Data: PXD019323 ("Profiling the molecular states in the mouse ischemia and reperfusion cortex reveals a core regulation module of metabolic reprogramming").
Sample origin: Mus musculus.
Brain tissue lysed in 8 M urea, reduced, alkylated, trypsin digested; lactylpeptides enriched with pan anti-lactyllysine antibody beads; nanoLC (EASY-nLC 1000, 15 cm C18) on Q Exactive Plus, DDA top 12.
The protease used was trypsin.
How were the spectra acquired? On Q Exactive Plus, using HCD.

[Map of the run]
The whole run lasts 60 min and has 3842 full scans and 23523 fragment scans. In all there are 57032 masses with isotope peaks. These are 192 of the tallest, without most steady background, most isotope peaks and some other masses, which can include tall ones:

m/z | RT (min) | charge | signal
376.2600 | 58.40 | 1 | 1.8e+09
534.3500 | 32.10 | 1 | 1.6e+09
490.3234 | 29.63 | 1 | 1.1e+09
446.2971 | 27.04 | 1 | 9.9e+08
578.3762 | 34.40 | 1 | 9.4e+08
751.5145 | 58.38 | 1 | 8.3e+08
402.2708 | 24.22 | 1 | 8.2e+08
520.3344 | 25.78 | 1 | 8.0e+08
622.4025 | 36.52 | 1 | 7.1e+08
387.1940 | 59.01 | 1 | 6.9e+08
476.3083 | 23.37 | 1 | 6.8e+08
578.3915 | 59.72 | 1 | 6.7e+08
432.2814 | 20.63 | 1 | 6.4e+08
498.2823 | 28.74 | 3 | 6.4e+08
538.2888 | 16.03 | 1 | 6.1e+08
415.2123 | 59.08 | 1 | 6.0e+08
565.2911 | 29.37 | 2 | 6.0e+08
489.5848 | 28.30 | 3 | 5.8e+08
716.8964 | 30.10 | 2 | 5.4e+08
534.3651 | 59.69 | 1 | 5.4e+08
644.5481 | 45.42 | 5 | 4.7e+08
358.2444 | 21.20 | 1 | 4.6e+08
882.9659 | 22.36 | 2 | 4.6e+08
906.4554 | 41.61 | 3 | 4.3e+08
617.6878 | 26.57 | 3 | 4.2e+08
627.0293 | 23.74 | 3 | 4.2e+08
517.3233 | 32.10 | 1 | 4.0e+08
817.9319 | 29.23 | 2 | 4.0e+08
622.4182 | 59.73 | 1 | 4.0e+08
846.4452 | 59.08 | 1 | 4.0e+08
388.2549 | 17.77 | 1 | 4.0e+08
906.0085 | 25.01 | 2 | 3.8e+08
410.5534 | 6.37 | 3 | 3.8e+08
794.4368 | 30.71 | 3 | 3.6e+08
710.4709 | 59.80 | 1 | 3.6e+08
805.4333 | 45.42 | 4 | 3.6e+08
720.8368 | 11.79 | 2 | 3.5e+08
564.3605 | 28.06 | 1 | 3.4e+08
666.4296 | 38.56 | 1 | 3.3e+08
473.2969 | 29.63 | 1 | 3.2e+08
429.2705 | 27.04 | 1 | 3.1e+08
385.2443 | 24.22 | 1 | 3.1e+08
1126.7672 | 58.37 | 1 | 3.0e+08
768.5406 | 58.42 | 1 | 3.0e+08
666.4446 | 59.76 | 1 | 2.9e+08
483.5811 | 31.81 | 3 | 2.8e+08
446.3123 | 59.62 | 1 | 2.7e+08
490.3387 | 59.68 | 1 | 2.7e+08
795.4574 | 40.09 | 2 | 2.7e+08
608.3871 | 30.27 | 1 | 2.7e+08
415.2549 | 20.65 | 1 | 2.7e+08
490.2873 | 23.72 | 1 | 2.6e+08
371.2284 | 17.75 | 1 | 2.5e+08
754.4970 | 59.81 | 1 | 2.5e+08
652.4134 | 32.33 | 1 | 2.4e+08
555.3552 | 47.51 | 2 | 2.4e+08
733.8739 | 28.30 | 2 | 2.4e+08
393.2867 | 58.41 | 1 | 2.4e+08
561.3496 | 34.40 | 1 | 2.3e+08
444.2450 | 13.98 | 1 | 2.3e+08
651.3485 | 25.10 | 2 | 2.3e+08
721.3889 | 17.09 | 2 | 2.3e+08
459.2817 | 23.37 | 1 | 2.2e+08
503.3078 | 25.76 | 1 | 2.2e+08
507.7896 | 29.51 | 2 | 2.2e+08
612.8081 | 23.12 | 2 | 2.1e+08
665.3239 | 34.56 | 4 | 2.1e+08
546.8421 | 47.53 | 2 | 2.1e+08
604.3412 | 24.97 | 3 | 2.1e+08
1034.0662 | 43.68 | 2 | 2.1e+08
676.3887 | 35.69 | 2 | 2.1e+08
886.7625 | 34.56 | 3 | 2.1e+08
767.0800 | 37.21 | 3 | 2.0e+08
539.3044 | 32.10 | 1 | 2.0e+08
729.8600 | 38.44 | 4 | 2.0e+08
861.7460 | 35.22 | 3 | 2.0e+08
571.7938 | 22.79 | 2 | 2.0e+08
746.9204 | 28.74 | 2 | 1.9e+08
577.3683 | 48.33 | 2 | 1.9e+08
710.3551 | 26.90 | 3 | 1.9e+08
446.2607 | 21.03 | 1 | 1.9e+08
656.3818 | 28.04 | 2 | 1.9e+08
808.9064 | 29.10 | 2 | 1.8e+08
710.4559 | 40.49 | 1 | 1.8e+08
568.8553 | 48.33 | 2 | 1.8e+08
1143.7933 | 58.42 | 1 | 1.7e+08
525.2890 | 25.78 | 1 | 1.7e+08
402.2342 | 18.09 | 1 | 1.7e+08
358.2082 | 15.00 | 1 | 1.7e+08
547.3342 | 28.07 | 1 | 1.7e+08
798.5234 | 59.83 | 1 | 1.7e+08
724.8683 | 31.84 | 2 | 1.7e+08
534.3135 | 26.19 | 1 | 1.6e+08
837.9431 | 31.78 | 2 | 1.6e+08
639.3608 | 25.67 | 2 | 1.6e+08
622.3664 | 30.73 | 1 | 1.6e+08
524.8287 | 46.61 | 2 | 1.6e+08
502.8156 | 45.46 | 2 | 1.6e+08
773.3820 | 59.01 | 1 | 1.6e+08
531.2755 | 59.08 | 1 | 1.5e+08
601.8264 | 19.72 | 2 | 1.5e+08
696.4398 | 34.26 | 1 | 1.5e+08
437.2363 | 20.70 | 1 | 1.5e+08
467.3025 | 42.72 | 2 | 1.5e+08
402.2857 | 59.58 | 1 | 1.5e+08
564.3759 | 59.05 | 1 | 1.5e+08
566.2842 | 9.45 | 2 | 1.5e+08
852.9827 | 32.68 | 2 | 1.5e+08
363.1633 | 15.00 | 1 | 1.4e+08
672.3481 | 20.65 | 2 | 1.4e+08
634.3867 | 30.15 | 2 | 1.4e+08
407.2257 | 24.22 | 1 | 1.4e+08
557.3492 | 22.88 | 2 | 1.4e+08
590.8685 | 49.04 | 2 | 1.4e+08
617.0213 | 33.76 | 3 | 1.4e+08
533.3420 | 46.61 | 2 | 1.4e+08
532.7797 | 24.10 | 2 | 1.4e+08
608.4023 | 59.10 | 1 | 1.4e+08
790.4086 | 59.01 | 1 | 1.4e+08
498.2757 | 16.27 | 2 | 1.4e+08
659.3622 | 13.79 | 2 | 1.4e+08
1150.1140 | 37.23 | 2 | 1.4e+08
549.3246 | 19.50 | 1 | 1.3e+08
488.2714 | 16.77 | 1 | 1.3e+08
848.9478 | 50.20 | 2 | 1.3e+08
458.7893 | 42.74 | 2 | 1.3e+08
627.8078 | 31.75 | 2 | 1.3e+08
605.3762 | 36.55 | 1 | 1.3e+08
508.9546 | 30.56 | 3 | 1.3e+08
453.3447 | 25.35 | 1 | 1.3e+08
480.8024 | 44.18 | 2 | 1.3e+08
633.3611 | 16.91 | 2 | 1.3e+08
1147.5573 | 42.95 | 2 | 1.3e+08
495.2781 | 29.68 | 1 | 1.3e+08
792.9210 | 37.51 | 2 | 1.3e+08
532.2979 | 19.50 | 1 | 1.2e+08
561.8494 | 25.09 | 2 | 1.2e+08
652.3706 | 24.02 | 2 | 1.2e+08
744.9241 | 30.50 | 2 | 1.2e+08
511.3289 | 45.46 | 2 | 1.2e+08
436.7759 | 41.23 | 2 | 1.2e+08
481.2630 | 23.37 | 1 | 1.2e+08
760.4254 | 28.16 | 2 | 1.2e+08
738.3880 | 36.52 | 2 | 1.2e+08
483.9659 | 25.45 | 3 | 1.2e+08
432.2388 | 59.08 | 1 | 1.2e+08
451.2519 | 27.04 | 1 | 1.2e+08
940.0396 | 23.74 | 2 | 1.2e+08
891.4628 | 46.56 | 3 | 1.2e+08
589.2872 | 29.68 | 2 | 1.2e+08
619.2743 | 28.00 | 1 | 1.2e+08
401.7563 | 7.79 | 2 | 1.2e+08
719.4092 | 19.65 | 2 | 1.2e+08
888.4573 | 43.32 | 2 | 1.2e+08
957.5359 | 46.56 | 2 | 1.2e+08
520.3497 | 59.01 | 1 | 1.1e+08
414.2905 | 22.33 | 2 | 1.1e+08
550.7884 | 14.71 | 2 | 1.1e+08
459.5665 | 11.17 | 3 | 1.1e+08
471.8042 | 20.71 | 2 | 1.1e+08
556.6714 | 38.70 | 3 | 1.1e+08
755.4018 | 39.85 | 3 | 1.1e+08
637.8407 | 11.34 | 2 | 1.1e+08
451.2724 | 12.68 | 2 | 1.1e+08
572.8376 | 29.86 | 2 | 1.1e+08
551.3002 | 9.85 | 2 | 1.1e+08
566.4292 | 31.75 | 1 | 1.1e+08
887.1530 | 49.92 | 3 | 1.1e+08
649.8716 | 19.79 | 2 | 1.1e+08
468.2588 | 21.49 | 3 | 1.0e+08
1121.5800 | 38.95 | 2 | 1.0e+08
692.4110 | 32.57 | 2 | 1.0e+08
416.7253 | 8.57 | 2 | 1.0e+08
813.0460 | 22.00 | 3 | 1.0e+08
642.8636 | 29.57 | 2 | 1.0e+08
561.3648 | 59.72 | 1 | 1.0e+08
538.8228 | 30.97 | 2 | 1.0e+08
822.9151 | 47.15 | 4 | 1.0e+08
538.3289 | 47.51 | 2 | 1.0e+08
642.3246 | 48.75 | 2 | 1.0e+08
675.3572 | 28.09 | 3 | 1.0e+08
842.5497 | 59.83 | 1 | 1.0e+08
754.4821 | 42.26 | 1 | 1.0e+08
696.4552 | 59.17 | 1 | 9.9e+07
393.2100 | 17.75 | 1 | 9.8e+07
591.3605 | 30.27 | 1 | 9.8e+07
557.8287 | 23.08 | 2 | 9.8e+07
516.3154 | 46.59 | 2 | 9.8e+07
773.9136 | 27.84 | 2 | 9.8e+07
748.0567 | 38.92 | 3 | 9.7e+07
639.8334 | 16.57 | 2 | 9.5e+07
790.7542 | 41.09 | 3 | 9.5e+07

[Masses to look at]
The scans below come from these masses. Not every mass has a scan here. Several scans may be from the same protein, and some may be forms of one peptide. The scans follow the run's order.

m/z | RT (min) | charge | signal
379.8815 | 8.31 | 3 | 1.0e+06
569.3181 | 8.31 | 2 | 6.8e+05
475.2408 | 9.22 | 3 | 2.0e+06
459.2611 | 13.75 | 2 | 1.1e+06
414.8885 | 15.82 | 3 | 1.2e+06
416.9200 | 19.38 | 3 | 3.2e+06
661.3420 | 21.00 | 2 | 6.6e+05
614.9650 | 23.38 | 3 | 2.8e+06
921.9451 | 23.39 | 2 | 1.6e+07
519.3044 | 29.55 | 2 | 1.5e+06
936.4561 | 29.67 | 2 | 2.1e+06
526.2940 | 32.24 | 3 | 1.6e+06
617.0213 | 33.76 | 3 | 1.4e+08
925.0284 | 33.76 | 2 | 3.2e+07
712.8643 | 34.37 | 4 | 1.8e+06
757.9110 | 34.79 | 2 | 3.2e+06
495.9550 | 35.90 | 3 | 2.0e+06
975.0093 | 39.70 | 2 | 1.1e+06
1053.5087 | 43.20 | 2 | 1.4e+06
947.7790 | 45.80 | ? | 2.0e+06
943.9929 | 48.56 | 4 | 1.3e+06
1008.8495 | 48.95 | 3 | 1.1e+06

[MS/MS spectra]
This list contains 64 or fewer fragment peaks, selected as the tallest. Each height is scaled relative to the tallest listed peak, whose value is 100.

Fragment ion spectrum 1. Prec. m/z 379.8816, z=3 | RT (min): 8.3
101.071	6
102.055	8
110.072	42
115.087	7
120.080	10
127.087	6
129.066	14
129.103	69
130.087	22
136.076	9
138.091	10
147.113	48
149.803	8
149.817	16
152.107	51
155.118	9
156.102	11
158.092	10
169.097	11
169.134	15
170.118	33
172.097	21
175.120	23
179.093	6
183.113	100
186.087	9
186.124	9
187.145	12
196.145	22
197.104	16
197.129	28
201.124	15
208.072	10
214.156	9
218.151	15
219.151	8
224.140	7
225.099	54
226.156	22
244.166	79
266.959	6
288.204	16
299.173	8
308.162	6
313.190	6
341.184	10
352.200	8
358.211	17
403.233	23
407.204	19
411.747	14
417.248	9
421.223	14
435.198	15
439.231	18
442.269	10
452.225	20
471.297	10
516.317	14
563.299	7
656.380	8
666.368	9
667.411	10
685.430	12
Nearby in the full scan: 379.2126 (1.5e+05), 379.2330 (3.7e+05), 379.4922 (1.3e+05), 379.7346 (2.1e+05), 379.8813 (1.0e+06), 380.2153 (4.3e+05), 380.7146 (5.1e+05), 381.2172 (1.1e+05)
Top hit: EVSHK(hib)LNPK, 90%
From: Mitochondrial outer membrane protein SLC25A46 (Slc25a46, Q9CQS4)
Interpreted peaks: a1 102.055, immonium H 110.072, y1-H2O 129.103, y1-NH3 130.087, y1 147.113, a2 201.124, y2-H2O 226.156, y2 244.166, y3-NH3 341.184, y3 358.211, y6-NH3++ 403.233, y6++ 411.747, b4-H2O 435.198, b7-NH3++ 439.231, int K(hib)LN 442.269, y4 471.297, y5 685.430

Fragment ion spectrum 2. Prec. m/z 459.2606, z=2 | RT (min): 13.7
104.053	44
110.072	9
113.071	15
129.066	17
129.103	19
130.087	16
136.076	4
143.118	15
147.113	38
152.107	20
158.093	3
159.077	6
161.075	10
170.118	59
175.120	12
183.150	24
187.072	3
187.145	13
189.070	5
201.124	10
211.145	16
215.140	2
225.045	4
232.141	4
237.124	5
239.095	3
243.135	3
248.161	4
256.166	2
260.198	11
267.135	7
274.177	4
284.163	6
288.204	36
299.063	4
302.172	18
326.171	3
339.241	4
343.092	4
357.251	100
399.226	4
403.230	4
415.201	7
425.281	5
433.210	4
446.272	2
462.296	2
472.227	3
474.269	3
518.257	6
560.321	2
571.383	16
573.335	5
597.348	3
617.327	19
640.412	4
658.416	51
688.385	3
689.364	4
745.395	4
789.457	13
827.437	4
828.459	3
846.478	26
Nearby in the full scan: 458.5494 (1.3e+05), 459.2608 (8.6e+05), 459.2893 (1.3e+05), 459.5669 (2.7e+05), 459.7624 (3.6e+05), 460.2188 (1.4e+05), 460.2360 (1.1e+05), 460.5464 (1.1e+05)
Top hit: AGMSK(hib)PIK, 90%
From: Actin-related protein 10 (Actr10, Q9QZB7)
Interpreted peaks: immonium M 104.053, b2 129.066, y1-H2O 129.103, y1-NH3 130.087, y1 147.113, int GM-CO 161.075, int PI-CO 183.150, int GM 189.070, int PI 211.145, y2 260.198, int SK(hib)-CO 274.177, int SK(hib)-H2O 284.163, int SK(hib) 302.172, y3-H2O 339.241, y3 357.251, int SK(hib)P 399.226, int MSK(hib)-H2O 415.201, int MSK(hib) 433.210, y4 571.383, y5 658.416, y6 789.457, y7 846.478

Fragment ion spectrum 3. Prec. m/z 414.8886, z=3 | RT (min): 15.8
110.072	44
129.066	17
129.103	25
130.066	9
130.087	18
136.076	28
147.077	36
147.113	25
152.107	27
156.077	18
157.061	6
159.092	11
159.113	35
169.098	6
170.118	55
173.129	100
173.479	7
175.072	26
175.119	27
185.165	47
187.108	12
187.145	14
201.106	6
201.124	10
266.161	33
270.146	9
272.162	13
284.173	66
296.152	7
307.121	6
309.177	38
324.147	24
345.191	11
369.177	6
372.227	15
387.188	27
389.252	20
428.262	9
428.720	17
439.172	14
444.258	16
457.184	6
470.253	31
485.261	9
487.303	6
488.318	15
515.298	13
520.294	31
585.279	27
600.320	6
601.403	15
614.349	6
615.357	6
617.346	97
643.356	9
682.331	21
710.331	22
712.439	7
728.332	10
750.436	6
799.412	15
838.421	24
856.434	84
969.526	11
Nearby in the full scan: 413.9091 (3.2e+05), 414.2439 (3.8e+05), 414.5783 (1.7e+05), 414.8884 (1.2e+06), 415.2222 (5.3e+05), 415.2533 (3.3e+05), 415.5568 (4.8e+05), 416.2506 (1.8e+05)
Top hit: VSSLGK(hib)DWHK, 90%
From: Cysteine-rich protein 2 (Crip2, Q9DCT8)
Interpreted peaks: immonium H 110.072, y1-H2O 129.103, y1-NH3 130.087, y1 147.113, immonium W 159.092, a2 159.113, b2-H2O 169.098, b2 187.108, y2-H2O 266.161, y2 284.173, int GK(hib)D 387.188, y6++ 428.720, int DWH 439.172, y3 470.253, y7++ 485.261, y4 585.279, y5 799.412, y6-H2O 838.421, y6 856.434, y7 969.526

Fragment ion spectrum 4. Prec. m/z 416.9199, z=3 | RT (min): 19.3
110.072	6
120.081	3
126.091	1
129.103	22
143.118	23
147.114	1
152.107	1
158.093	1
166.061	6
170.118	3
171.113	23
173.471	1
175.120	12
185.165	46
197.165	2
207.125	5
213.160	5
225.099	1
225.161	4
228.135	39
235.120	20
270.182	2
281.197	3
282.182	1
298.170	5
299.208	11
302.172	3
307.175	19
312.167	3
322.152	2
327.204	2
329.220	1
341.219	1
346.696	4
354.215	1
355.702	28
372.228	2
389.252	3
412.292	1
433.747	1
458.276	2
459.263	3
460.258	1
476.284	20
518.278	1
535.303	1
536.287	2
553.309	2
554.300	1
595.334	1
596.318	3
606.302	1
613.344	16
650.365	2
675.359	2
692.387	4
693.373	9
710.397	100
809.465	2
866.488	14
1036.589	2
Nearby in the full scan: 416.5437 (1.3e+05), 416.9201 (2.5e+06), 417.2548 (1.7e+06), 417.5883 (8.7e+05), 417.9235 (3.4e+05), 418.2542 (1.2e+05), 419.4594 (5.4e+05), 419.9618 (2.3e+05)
Top hit: VIGLGVPHSK(hib)R, 90%
From: Mitochondrial outer membrane protein SLC25A46 (Slc25a46, Q9CQS4)
Interpreted peaks: immonium H 110.072, int IG-CO 143.118, y1-NH3 158.093, int IG 171.113, y1 175.120, a2 185.165, int PH-CO 207.125, b2 213.160, int HS 225.099, int GLG 228.135, int PH 235.120, b3 270.182, y4-H2O++ 298.170, int SK(hib) 302.172, y4++ 307.175, int PHS 322.152, int GLGV 327.204, int IGLG 341.219, y5-H2O++ 346.696, y5++ 355.702, y2-NH3 372.228, y2 389.252, y7++ 433.747, y3-H2O 458.276, y3-NH3 459.263, y3 476.284, int PHSK(hib) 536.287, y4-H2O 595.334, y4-NH3 596.318, y4 613.344, y5-H2O 692.387, y5-NH3 693.373, y5 710.397, y6 809.465, y7 866.488, y9 1036.589

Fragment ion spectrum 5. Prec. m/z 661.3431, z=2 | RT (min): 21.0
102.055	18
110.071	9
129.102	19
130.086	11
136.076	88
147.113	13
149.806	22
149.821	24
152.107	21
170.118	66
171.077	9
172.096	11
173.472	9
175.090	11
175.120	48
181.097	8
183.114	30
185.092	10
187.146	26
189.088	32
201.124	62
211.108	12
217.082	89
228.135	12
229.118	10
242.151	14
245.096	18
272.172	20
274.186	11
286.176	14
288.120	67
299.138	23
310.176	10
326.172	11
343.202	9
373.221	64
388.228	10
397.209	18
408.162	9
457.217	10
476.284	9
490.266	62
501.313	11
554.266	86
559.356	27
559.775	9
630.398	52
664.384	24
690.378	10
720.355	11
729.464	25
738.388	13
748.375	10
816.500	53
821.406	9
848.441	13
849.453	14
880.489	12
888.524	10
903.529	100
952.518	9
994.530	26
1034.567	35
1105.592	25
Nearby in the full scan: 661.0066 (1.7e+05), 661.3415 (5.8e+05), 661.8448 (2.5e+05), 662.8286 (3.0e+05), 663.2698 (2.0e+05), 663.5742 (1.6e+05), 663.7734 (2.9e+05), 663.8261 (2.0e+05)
Top hit: SEAMSSVAAK(hib)VR, 90%
From: NMDA receptor synaptonuclear signaling and neuronal migration factor (Nsmf, Q99NF2)
Interpreted peaks: immonium E 102.055, y1 175.120, a2 189.088, b2 217.082, int VAA 242.151, y2 274.186, b3 288.120, y4 559.356, y5 630.398, y6 729.464, y7 816.500, y8 903.529, y9 1034.567, y10 1105.592

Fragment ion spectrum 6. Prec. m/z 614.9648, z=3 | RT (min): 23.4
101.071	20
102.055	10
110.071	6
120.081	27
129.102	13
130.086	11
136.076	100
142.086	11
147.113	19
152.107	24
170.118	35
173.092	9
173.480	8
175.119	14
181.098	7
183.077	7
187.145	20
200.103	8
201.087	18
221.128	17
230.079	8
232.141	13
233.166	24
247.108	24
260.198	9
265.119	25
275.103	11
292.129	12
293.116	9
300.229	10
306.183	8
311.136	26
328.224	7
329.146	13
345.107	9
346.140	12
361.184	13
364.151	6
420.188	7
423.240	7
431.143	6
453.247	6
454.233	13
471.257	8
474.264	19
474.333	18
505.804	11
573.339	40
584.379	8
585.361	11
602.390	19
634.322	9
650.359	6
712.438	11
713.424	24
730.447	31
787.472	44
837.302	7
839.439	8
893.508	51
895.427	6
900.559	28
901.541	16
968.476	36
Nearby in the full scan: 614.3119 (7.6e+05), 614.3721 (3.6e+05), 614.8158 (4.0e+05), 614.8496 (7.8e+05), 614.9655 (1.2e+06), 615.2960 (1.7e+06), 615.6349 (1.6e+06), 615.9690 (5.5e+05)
Top hit: EYAEDDNIYQQK(hib)IK, 90%
From: Ubiquitin thioesterase OTUB1 (Otub1, Q7TQI3)
Interpreted peaks: immonium Q 101.071, a1 102.055, y1-H2O 129.102, y1-NH3 130.086, immonium Y 136.076, y1 147.113, y2 260.198, a2 265.119, b2-H2O 275.103, b2 293.116, int DDN 345.107, b3-H2O 346.140, b3 364.151, int YQQ 420.188, int AEDD 431.143, int QQK(hib) 471.257, y3 474.333, y4-H2O 584.379, y4-NH3 585.361, y4 602.390, int YQQK(hib) 634.322, y5-NH3 713.424, y5 730.447, b7 837.302, y6 893.508

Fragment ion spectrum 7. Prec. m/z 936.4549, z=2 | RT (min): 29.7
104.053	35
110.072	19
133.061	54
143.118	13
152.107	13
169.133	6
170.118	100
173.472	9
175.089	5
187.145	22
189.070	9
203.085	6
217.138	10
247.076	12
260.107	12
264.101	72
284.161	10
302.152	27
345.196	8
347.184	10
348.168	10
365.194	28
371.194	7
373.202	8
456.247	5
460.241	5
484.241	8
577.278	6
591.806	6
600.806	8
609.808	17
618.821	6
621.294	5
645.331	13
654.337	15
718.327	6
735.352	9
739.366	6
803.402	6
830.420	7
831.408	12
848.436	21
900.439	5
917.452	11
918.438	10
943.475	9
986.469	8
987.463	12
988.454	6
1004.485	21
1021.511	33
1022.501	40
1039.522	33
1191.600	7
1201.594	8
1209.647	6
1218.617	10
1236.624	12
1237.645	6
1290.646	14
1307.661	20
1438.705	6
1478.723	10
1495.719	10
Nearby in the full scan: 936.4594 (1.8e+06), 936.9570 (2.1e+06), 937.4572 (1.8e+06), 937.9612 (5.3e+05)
Top hit: QVHPDTGISSK(hib)AMGIMN, 90%
From: Histone H2B type 2-B (H2bc18, Q64525) (or a close relative)
Interpreted peaks: immonium M 104.053, immonium H 110.072, y1 133.061, int AM-CO 175.089, int MG 189.070, int AM 203.085, y2-NH3 247.076, int AMG 260.107, y2 264.101, int MGI 302.152, b3-H2O 347.184, b3-NH3 348.168, b3 365.194, int SSK(hib)A 460.241, int PDTGI 484.241, b5 577.278, b11-H2O++ 609.808, b11++ 618.821, b12-H2O++ 645.331, b12++ 654.337, b7-NH3 718.327, b7 735.352, b14-H2O++ 739.366, b8-H2O 830.420, b8-NH3 831.408, b8 848.436, b9-H2O 917.452, b9-NH3 918.438, b10-H2O 1004.485, b10 1022.501, b11-H2O 1218.617, b11 1236.624, b12-NH3 1290.646, b12 1307.661, b13 1438.705, b14-NH3 1478.723, b14 1495.719

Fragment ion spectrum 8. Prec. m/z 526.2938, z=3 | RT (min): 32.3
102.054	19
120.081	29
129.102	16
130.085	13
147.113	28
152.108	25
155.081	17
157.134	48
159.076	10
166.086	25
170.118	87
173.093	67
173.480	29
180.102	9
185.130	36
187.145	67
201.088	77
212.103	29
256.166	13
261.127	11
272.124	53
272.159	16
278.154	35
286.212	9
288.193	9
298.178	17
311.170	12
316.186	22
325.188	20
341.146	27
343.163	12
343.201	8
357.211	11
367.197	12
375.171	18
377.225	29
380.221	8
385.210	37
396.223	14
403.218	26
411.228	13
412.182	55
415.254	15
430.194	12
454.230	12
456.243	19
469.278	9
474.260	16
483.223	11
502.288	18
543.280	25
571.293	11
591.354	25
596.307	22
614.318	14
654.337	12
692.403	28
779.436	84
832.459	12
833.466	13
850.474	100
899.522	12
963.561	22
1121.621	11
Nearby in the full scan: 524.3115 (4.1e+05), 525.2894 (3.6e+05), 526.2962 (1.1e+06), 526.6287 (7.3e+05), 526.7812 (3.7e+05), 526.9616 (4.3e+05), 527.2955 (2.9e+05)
Top hit: AEALASAIASTK(hib)VMK, 90%
From: Armadillo repeat-containing protein 1 (Armc1, Q9D7A8)
Interpreted peaks: immonium E 102.054, y1-H2O 129.102, y1-NH3 130.085, y1 147.113, int AL-CO 157.134, int AS 159.076, a2 173.093, int AL 185.130, b2 201.088, int ALA 256.166, y2-NH3 261.127, b3 272.124, y2 278.154, int TK(hib)-CO 288.193, int TK(hib)-H2O 298.178, int TK(hib) 316.186, int ALAS 343.201, b4-H2O 367.197, y3 377.225, b4 385.210, int STK(hib) 403.218, int TK(hib)V 415.254, b5 456.243, int ASTK(hib) 474.260, int STK(hib)V 502.288, b6 543.280, y4 591.354, b7-H2O 596.307, b7 614.318, y5 692.403, y6 779.436, y7-H2O 832.459, y7-H2O isotope 833.466, y7 850.474, y8 963.561, y10 1121.621

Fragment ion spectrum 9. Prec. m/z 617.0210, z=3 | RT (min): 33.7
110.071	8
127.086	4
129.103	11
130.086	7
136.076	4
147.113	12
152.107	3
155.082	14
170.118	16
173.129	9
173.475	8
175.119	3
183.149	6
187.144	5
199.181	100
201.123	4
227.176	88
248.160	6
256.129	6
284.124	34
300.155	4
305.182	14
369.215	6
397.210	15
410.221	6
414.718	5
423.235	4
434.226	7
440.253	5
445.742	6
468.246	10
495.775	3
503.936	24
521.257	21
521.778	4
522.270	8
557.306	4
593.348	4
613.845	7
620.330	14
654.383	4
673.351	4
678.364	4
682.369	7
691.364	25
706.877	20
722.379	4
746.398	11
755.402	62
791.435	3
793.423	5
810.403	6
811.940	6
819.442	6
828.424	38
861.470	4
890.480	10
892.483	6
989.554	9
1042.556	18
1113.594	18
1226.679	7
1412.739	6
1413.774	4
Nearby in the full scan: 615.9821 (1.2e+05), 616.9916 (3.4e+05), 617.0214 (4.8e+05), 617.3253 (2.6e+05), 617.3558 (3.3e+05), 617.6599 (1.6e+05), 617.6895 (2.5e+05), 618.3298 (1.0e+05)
Top hit: LLLPGELAK(hib)HAVSEGTK, 90%
From: Histone H2B type 2-B (H2bc18, Q64525) (or a close relative)
Interpreted peaks: immonium H 110.071, int PG-CO 127.086, y1-H2O 129.103, y1-NH3 130.086, y1 147.113, int PG 155.082, a2 199.181, b2 227.176, y2 248.160, int PGE 284.124, int GEL 300.155, y3 305.182, int LPGE 397.210, y8++ 414.718, int AK(hib)H 423.235, y4 434.226, int PGELA 468.246, y14+++ 503.936, y5 521.257, y9++ 521.778, y10++ 557.306, y11++ 613.845, y6 620.330, y7-H2O 673.351, y12++ 678.364, y7 691.364, y13++ 706.877, y14-H2O++ 746.398, y14++ 755.402, y15++ 811.940, y8 828.424, y9 1042.556, y10 1113.594, y11 1226.679, y13 1412.739

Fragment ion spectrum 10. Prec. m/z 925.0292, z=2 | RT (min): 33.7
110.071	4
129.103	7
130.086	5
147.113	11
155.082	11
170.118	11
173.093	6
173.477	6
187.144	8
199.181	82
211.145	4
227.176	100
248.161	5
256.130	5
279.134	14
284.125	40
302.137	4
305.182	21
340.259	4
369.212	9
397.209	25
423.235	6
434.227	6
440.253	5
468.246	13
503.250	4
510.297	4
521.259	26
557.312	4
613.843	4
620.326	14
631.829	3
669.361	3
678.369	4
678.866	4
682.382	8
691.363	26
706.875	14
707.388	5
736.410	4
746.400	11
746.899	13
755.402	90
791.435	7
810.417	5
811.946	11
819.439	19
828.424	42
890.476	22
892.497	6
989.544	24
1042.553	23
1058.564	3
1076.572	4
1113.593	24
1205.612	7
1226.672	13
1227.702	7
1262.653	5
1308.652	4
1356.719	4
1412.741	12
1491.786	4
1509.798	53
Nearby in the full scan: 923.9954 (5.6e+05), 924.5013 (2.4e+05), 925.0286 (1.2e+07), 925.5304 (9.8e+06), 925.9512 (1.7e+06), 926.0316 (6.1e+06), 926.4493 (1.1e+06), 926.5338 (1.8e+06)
The same neutral mass as scan 9, in a different charge state and at about the same time. The peaks in common include that scan's y10, y11, y11++, y12++, y13, y13++, y14++ and y15++.
Top hit: LLLPGELAK(hib)HAVSEGTK, 90%
From: Histone H2B type 2-B (H2bc18, Q64525) (or a close relative)
Interpreted peaks: immonium H 110.071, y1-H2O 129.103, y1-NH3 130.086, y1 147.113, int PG 155.082, a2 199.181, int LP 211.145, b2 227.176, y2 248.161, int PGE 284.125, y3 305.182, b3 340.259, int LPGE 397.209, int AK(hib)H 423.235, y4 434.227, int PGELA 468.246, y5-H2O 503.250, y5 521.259, y11++ 613.843, y6 620.326, y12-H2O++ 669.361, y12++ 678.369, y12++ isotope 678.866, int PGELAK(hib) 682.382, y7 691.363, y13++ 706.875, y14-H2O++ 746.400, y14-H2O++ isotope 746.899, y14++ 755.402, y8-H2O 810.417, y15++ 811.946, y8 828.424, y9 1042.553, y10 1113.593, y11 1226.672, y13 1412.741, y14-H2O 1491.786, y14 1509.798

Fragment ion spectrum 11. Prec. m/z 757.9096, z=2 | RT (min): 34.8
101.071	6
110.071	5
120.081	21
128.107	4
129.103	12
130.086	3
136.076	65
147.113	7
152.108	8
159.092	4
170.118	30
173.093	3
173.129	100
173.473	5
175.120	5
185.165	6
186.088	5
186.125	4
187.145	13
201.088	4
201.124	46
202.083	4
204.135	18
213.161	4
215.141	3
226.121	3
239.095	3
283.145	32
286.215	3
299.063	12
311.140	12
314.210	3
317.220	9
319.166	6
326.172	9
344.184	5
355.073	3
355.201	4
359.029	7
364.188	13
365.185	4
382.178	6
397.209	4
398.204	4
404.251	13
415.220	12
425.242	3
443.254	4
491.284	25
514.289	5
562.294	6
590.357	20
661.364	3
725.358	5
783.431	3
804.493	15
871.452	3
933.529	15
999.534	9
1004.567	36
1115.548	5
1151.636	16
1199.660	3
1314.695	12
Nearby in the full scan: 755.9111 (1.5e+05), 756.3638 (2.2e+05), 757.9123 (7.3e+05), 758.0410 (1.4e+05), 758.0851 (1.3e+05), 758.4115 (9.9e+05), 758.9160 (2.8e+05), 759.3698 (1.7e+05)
Top hit: TVYFAEK(hib)VSSLGK, 90%
From: Cysteine-rich protein 2 (Crip2, Q9DCT8)
Interpreted peaks: immonium F 120.081, y1-H2O 129.103, y1-NH3 130.086, immonium Y 136.076, y1 147.113, int AE-CO 173.093, a2 173.129, y2-H2O 186.125, int AE 201.088, b2 201.124, y2 204.135, int YF-CO 283.145, int K(hib)V-CO 286.215, int YF 311.140, int K(hib)V 314.210, y3 317.220, int EK(hib)-H2O 326.172, int EK(hib) 344.184, b3 364.188, int YFA 382.178, int AEK(hib)-H2O 397.209, y4 404.251, int AEK(hib) 415.220, int EK(hib)V-H2O 425.242, int EK(hib)V 443.254, y5 491.284, int AEK(hib)V 514.289, y6 590.357, y7 804.493, y8 933.529, y9 1004.567, y10 1151.636, y11 1314.695

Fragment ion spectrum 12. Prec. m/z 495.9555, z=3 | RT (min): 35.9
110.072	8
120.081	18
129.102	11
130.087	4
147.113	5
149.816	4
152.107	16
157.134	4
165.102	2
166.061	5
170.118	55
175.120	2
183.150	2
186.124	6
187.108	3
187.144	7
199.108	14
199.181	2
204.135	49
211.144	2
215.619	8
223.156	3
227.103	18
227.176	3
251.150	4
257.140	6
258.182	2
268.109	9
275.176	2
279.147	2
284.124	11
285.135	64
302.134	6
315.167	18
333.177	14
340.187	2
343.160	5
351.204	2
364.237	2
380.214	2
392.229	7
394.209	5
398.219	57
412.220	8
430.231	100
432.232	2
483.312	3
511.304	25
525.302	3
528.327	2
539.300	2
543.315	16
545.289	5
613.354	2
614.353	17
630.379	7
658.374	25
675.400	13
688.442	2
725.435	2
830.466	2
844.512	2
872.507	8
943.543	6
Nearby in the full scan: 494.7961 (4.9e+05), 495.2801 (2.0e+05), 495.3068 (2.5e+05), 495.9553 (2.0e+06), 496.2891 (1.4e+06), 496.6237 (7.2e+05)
Top hit: FHILFK(hib)ALPEGK, 90%
From: Neural cell adhesion molecule L1 (L1cam, P11627)
Interpreted peaks: immonium H 110.072, immonium F 120.081, y1-H2O 129.102, y1-NH3 130.087, y1 147.113, int LP-CO 183.150, y2-H2O 186.124, y2-NH3 187.108, int PE-CO 199.108, int IL-CO 199.181, y2 204.135, int LP 211.144, y4++ 215.619, int HI-CO 223.156, int PE 227.103, int IL 227.176, int HI 251.150, a2 257.140, int PEG 284.124, b2 285.135, y3-H2O 315.167, y3 333.177, int LPE 340.187, int HIL 364.237, b3-H2O 380.214, b3 398.219, y4-H2O 412.220, y4 430.231, a4 483.312, b4 511.304, y5-H2O 525.302, y5 543.315, y6 614.353, a5 630.379, b5 658.374, a6 844.512, b6 872.507, b7 943.543

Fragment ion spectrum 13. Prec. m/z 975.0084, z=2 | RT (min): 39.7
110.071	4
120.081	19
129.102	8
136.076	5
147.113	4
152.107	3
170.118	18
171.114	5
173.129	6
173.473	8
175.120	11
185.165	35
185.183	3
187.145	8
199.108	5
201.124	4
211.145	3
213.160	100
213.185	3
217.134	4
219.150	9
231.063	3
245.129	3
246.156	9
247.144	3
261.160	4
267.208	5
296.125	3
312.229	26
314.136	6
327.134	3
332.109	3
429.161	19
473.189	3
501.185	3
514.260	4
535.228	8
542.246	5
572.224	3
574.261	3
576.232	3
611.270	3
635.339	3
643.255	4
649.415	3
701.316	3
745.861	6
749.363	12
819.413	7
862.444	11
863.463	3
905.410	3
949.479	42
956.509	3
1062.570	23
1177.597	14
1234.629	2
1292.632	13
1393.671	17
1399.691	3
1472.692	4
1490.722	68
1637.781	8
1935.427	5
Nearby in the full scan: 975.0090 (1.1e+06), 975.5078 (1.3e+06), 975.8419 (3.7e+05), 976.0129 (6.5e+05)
Top hit: LVVFPTDDISLK(hib)C(cam)EAR, 90%
From: Neural cell adhesion molecule L1 (L1cam, P11627)
Interpreted peaks: immonium F 120.081, int PT-CO 171.114, int IS-CO 173.129, y1 175.120, a2 185.165, int PT 199.108, int IS 201.124, b2 213.160, int FP-CO 217.134, int VF-CO 219.150, int DD 231.063, int FP 245.129, y2 246.156, int VF 247.144, int PTD-H2O 296.125, b3 312.229, int PTD 314.136, int TDD 332.109, int PTDD 429.161, y4 535.228, int PTDDI 542.246, y12++ 745.861, y5 749.363, y6 862.444, y7 949.479, y8 1062.570, y9 1177.597, y10 1292.632, y11 1393.671, y12-H2O 1472.692, y12 1490.722, y13 1637.781

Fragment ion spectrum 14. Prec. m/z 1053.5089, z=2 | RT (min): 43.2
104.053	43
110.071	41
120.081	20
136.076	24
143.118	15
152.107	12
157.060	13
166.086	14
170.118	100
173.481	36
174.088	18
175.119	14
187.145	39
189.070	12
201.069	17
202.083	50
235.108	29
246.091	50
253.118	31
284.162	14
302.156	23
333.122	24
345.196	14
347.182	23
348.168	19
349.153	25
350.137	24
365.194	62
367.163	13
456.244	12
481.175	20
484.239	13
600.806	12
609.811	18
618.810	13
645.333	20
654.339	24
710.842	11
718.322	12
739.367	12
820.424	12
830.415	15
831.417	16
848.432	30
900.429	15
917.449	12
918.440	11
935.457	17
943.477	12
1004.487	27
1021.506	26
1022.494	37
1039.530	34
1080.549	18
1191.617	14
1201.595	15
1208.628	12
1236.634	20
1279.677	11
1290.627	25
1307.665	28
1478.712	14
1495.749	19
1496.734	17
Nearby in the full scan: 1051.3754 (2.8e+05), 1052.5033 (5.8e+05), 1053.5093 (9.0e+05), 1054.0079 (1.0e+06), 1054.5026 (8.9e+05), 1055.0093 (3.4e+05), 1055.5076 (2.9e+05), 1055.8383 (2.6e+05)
Against scan 7, the neutral mass is about 234.11 Da heavier. The peaks in common include scan 7's b3, b8, b10, b11, b11++, b12, b12++ and b14. Moved by the same mass: that scan's y1 to 367.163 (y3 here).
Top hit: QVHPDTGISSK(hib)AMGIMNSF, 90%
From: Histone H2B type 2-B (H2bc18, Q64525) (or a close relative)
Interpreted peaks: immonium M 104.053, immonium H 110.071, immonium F 120.081, y1 166.086, int NS-CO 174.088, int MG 189.070, int NS 202.083, y2-H2O 235.108, int MN 246.091, y2 253.118, int MGI 302.156, int MNS 333.122, b3-H2O 347.182, b3-NH3 348.168, y3-H2O 349.153, y3-NH3 350.137, b3 365.194, y3 367.163, y4-NH3 481.175, int PDTGI 484.239, b11-H2O++ 609.811, b11++ 618.810, b12-H2O++ 645.333, b12++ 654.339, b13-H2O++ 710.842, b7-NH3 718.322, b14-H2O++ 739.367, b8-H2O 830.415, b8-H2O isotope 831.417, b8 848.432, b9-H2O 917.449, b9-NH3 918.440, b9 935.457, b10-H2O 1004.487, b10 1022.494, a11 1208.628, b11 1236.634, a12 1279.677, b12-NH3 1290.627, b12 1307.665, b14-NH3 1478.712, b14 1495.749

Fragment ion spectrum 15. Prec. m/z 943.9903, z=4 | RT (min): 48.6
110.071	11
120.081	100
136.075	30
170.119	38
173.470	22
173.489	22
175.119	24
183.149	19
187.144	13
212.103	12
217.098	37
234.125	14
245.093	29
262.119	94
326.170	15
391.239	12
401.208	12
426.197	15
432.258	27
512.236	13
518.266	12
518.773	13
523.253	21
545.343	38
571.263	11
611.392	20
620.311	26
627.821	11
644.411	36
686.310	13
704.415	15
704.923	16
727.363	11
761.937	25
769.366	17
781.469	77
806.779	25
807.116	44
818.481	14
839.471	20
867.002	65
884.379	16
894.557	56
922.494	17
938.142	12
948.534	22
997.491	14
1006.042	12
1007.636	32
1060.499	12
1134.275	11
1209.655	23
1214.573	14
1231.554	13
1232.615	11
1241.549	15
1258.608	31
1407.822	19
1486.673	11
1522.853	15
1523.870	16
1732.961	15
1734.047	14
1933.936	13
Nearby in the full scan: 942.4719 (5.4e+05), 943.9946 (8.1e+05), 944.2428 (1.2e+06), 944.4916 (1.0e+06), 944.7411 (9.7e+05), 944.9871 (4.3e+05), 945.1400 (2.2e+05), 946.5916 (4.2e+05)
Top hit: FNIDGNNERPTPPPNVDYPLDGEK(hib)ILHVLGSIR, 90%
From: Actin-related protein 10 (Actr10, Q9QZB7)
Interpreted peaks: immonium H 110.071, immonium F 120.081, immonium Y 136.075, y1 175.119, int PN 212.103, a2 234.125, b2-NH3 245.093, b2 262.119, int PLD 326.170, y7++ 391.239, int PNVD 426.197, y4 432.258, int PLDGE 512.236, int PPNVD 523.253, y5 545.343, y10++ 611.392, y6 644.411, y12++ 704.415, y12++ isotope 704.923, y13++ 761.937, y7 781.469, y21+++ 806.779, y21+++ isotope 807.116, y14++ 818.481, y15++ 867.002, y8 894.557, y16++ 948.534, y17++ 1006.042, y9 1007.636, b9 1060.499, y21++ 1209.655, b11-NH3 1241.549, y12 1407.822, y13 1522.853

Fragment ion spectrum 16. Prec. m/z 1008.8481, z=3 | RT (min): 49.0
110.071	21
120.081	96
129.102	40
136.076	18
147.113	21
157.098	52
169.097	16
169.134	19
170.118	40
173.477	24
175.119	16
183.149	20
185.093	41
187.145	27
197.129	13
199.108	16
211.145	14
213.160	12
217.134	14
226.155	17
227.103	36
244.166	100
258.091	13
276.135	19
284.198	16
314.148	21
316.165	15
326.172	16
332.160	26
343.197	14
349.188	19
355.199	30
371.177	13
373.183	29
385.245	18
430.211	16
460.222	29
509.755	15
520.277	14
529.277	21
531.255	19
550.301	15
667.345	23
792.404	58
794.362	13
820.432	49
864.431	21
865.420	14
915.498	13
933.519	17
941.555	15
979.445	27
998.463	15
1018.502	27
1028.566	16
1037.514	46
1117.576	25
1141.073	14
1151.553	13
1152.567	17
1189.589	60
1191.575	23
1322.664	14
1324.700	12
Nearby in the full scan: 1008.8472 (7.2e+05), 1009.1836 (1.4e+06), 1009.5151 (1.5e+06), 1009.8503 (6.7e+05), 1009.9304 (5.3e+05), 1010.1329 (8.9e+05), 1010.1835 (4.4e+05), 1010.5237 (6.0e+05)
Top hit: SPFQAK(hib)GLLLSC(cam)IEDKNPC(cam)IFFEPK, 80%
From: 2-oxoisovalerate dehydrogenase subunit beta, mitochondrial (Bckdhb, Q6P3A8), if the peptide is right
Interpreted peaks: immonium F 120.081, y1-H2O 129.102, y1 147.113, a2 157.098, b2 185.093, y2-H2O 226.155, y2 244.166, int GLL 284.198, b3-H2O 314.148, b3 332.160, int AK(hib)G 343.197, y3-H2O 355.199, int PC(cam)I 371.177, int K(hib)GL 385.245, b4 460.222, y4 520.277, b5 531.255, y5 667.345, b15-H2O++ 864.431, b8 915.498, b9 1028.566, y8 1037.514, y9 1151.553

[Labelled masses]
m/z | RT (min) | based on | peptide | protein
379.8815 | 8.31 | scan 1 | EVSHK(hib)LNPK | Slc25a46
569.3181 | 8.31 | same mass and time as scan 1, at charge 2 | EVSHK(hib)LNPK | Slc25a46
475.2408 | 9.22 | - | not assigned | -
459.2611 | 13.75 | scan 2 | AGMSK(hib)PIK | Actr10
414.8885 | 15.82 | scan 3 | VSSLGK(hib)DWHK | Crip2
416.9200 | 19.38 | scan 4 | VIGLGVPHSK(hib)R | Slc25a46
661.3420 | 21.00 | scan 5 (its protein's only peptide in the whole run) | SEAMSSVAAK(hib)VR | Nsmf (rests on one peptide)
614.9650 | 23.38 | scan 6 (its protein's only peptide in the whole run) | EYAEDDNIYQQK(hib)IK | Otub1 (rests on one peptide)
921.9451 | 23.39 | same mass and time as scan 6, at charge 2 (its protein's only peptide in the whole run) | EYAEDDNIYQQK(hib)IK | Otub1 (rests on one peptide)
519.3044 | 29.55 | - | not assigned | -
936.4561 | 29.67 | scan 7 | QVHPDTGISSK(hib)AMGIMN | H2bc18 (or a close relative)
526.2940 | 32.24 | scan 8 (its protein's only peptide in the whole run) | AEALASAIASTK(hib)VMK | Armc1 (rests on one peptide)
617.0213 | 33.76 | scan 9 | LLLPGELAK(hib)HAVSEGTK | H2bc18 (or a close relative)
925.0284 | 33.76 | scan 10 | LLLPGELAK(hib)HAVSEGTK | H2bc18 (or a close relative)
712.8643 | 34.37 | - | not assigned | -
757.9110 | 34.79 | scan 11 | TVYFAEK(hib)VSSLGK | Crip2
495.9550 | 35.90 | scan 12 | FHILFK(hib)ALPEGK | L1cam
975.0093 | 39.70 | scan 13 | LVVFPTDDISLK(hib)C(cam)EAR | L1cam
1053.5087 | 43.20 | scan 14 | QVHPDTGISSK(hib)AMGIMNSF | H2bc18 (or a close relative)
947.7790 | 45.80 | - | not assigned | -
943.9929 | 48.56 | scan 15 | FNIDGNNERPTPPPNVDYPLDGEK(hib)ILHVLGSIR | Actr10
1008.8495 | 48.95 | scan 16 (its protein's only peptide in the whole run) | SPFQAK(hib)GLLLSC(cam)IEDKNPC(cam)IFFEPK (uncertain) | Bckdhb, if the peptide is right (rests on one peptide)

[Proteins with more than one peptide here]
- Scans 1 and 4: 2 peptides of Mitochondrial outer membrane protein SLC25A46 (Slc25a46, Q9CQS4). These scans cover residues 189-197 and 247-257 of its 418 residues.
- Scans 2 and 15: 2 peptides of Actin-related protein 10 (Actr10, Q9QZB7). These scans cover residues 46-53 and 231-263 of its 417 residues.
- Scans 3 and 11: 2 peptides of Cysteine-rich protein 2 (Crip2, Q9DCT8). These scans cover residues 11-27 of its 208 residues.
- Scans 7, 9, 10 and 14: 3 peptides of Histone H2B type 2-B (H2bc18, Q64525). These scans cover residues 48-66 and 101-117 of its 126 residues. Each could also come from a close relative.
- Scans 12 and 13: 2 peptides of Neural cell adhesion molecule L1 (L1cam, P11627). These scans cover residues 45-60 and 1047-1058 of its 1260 residues.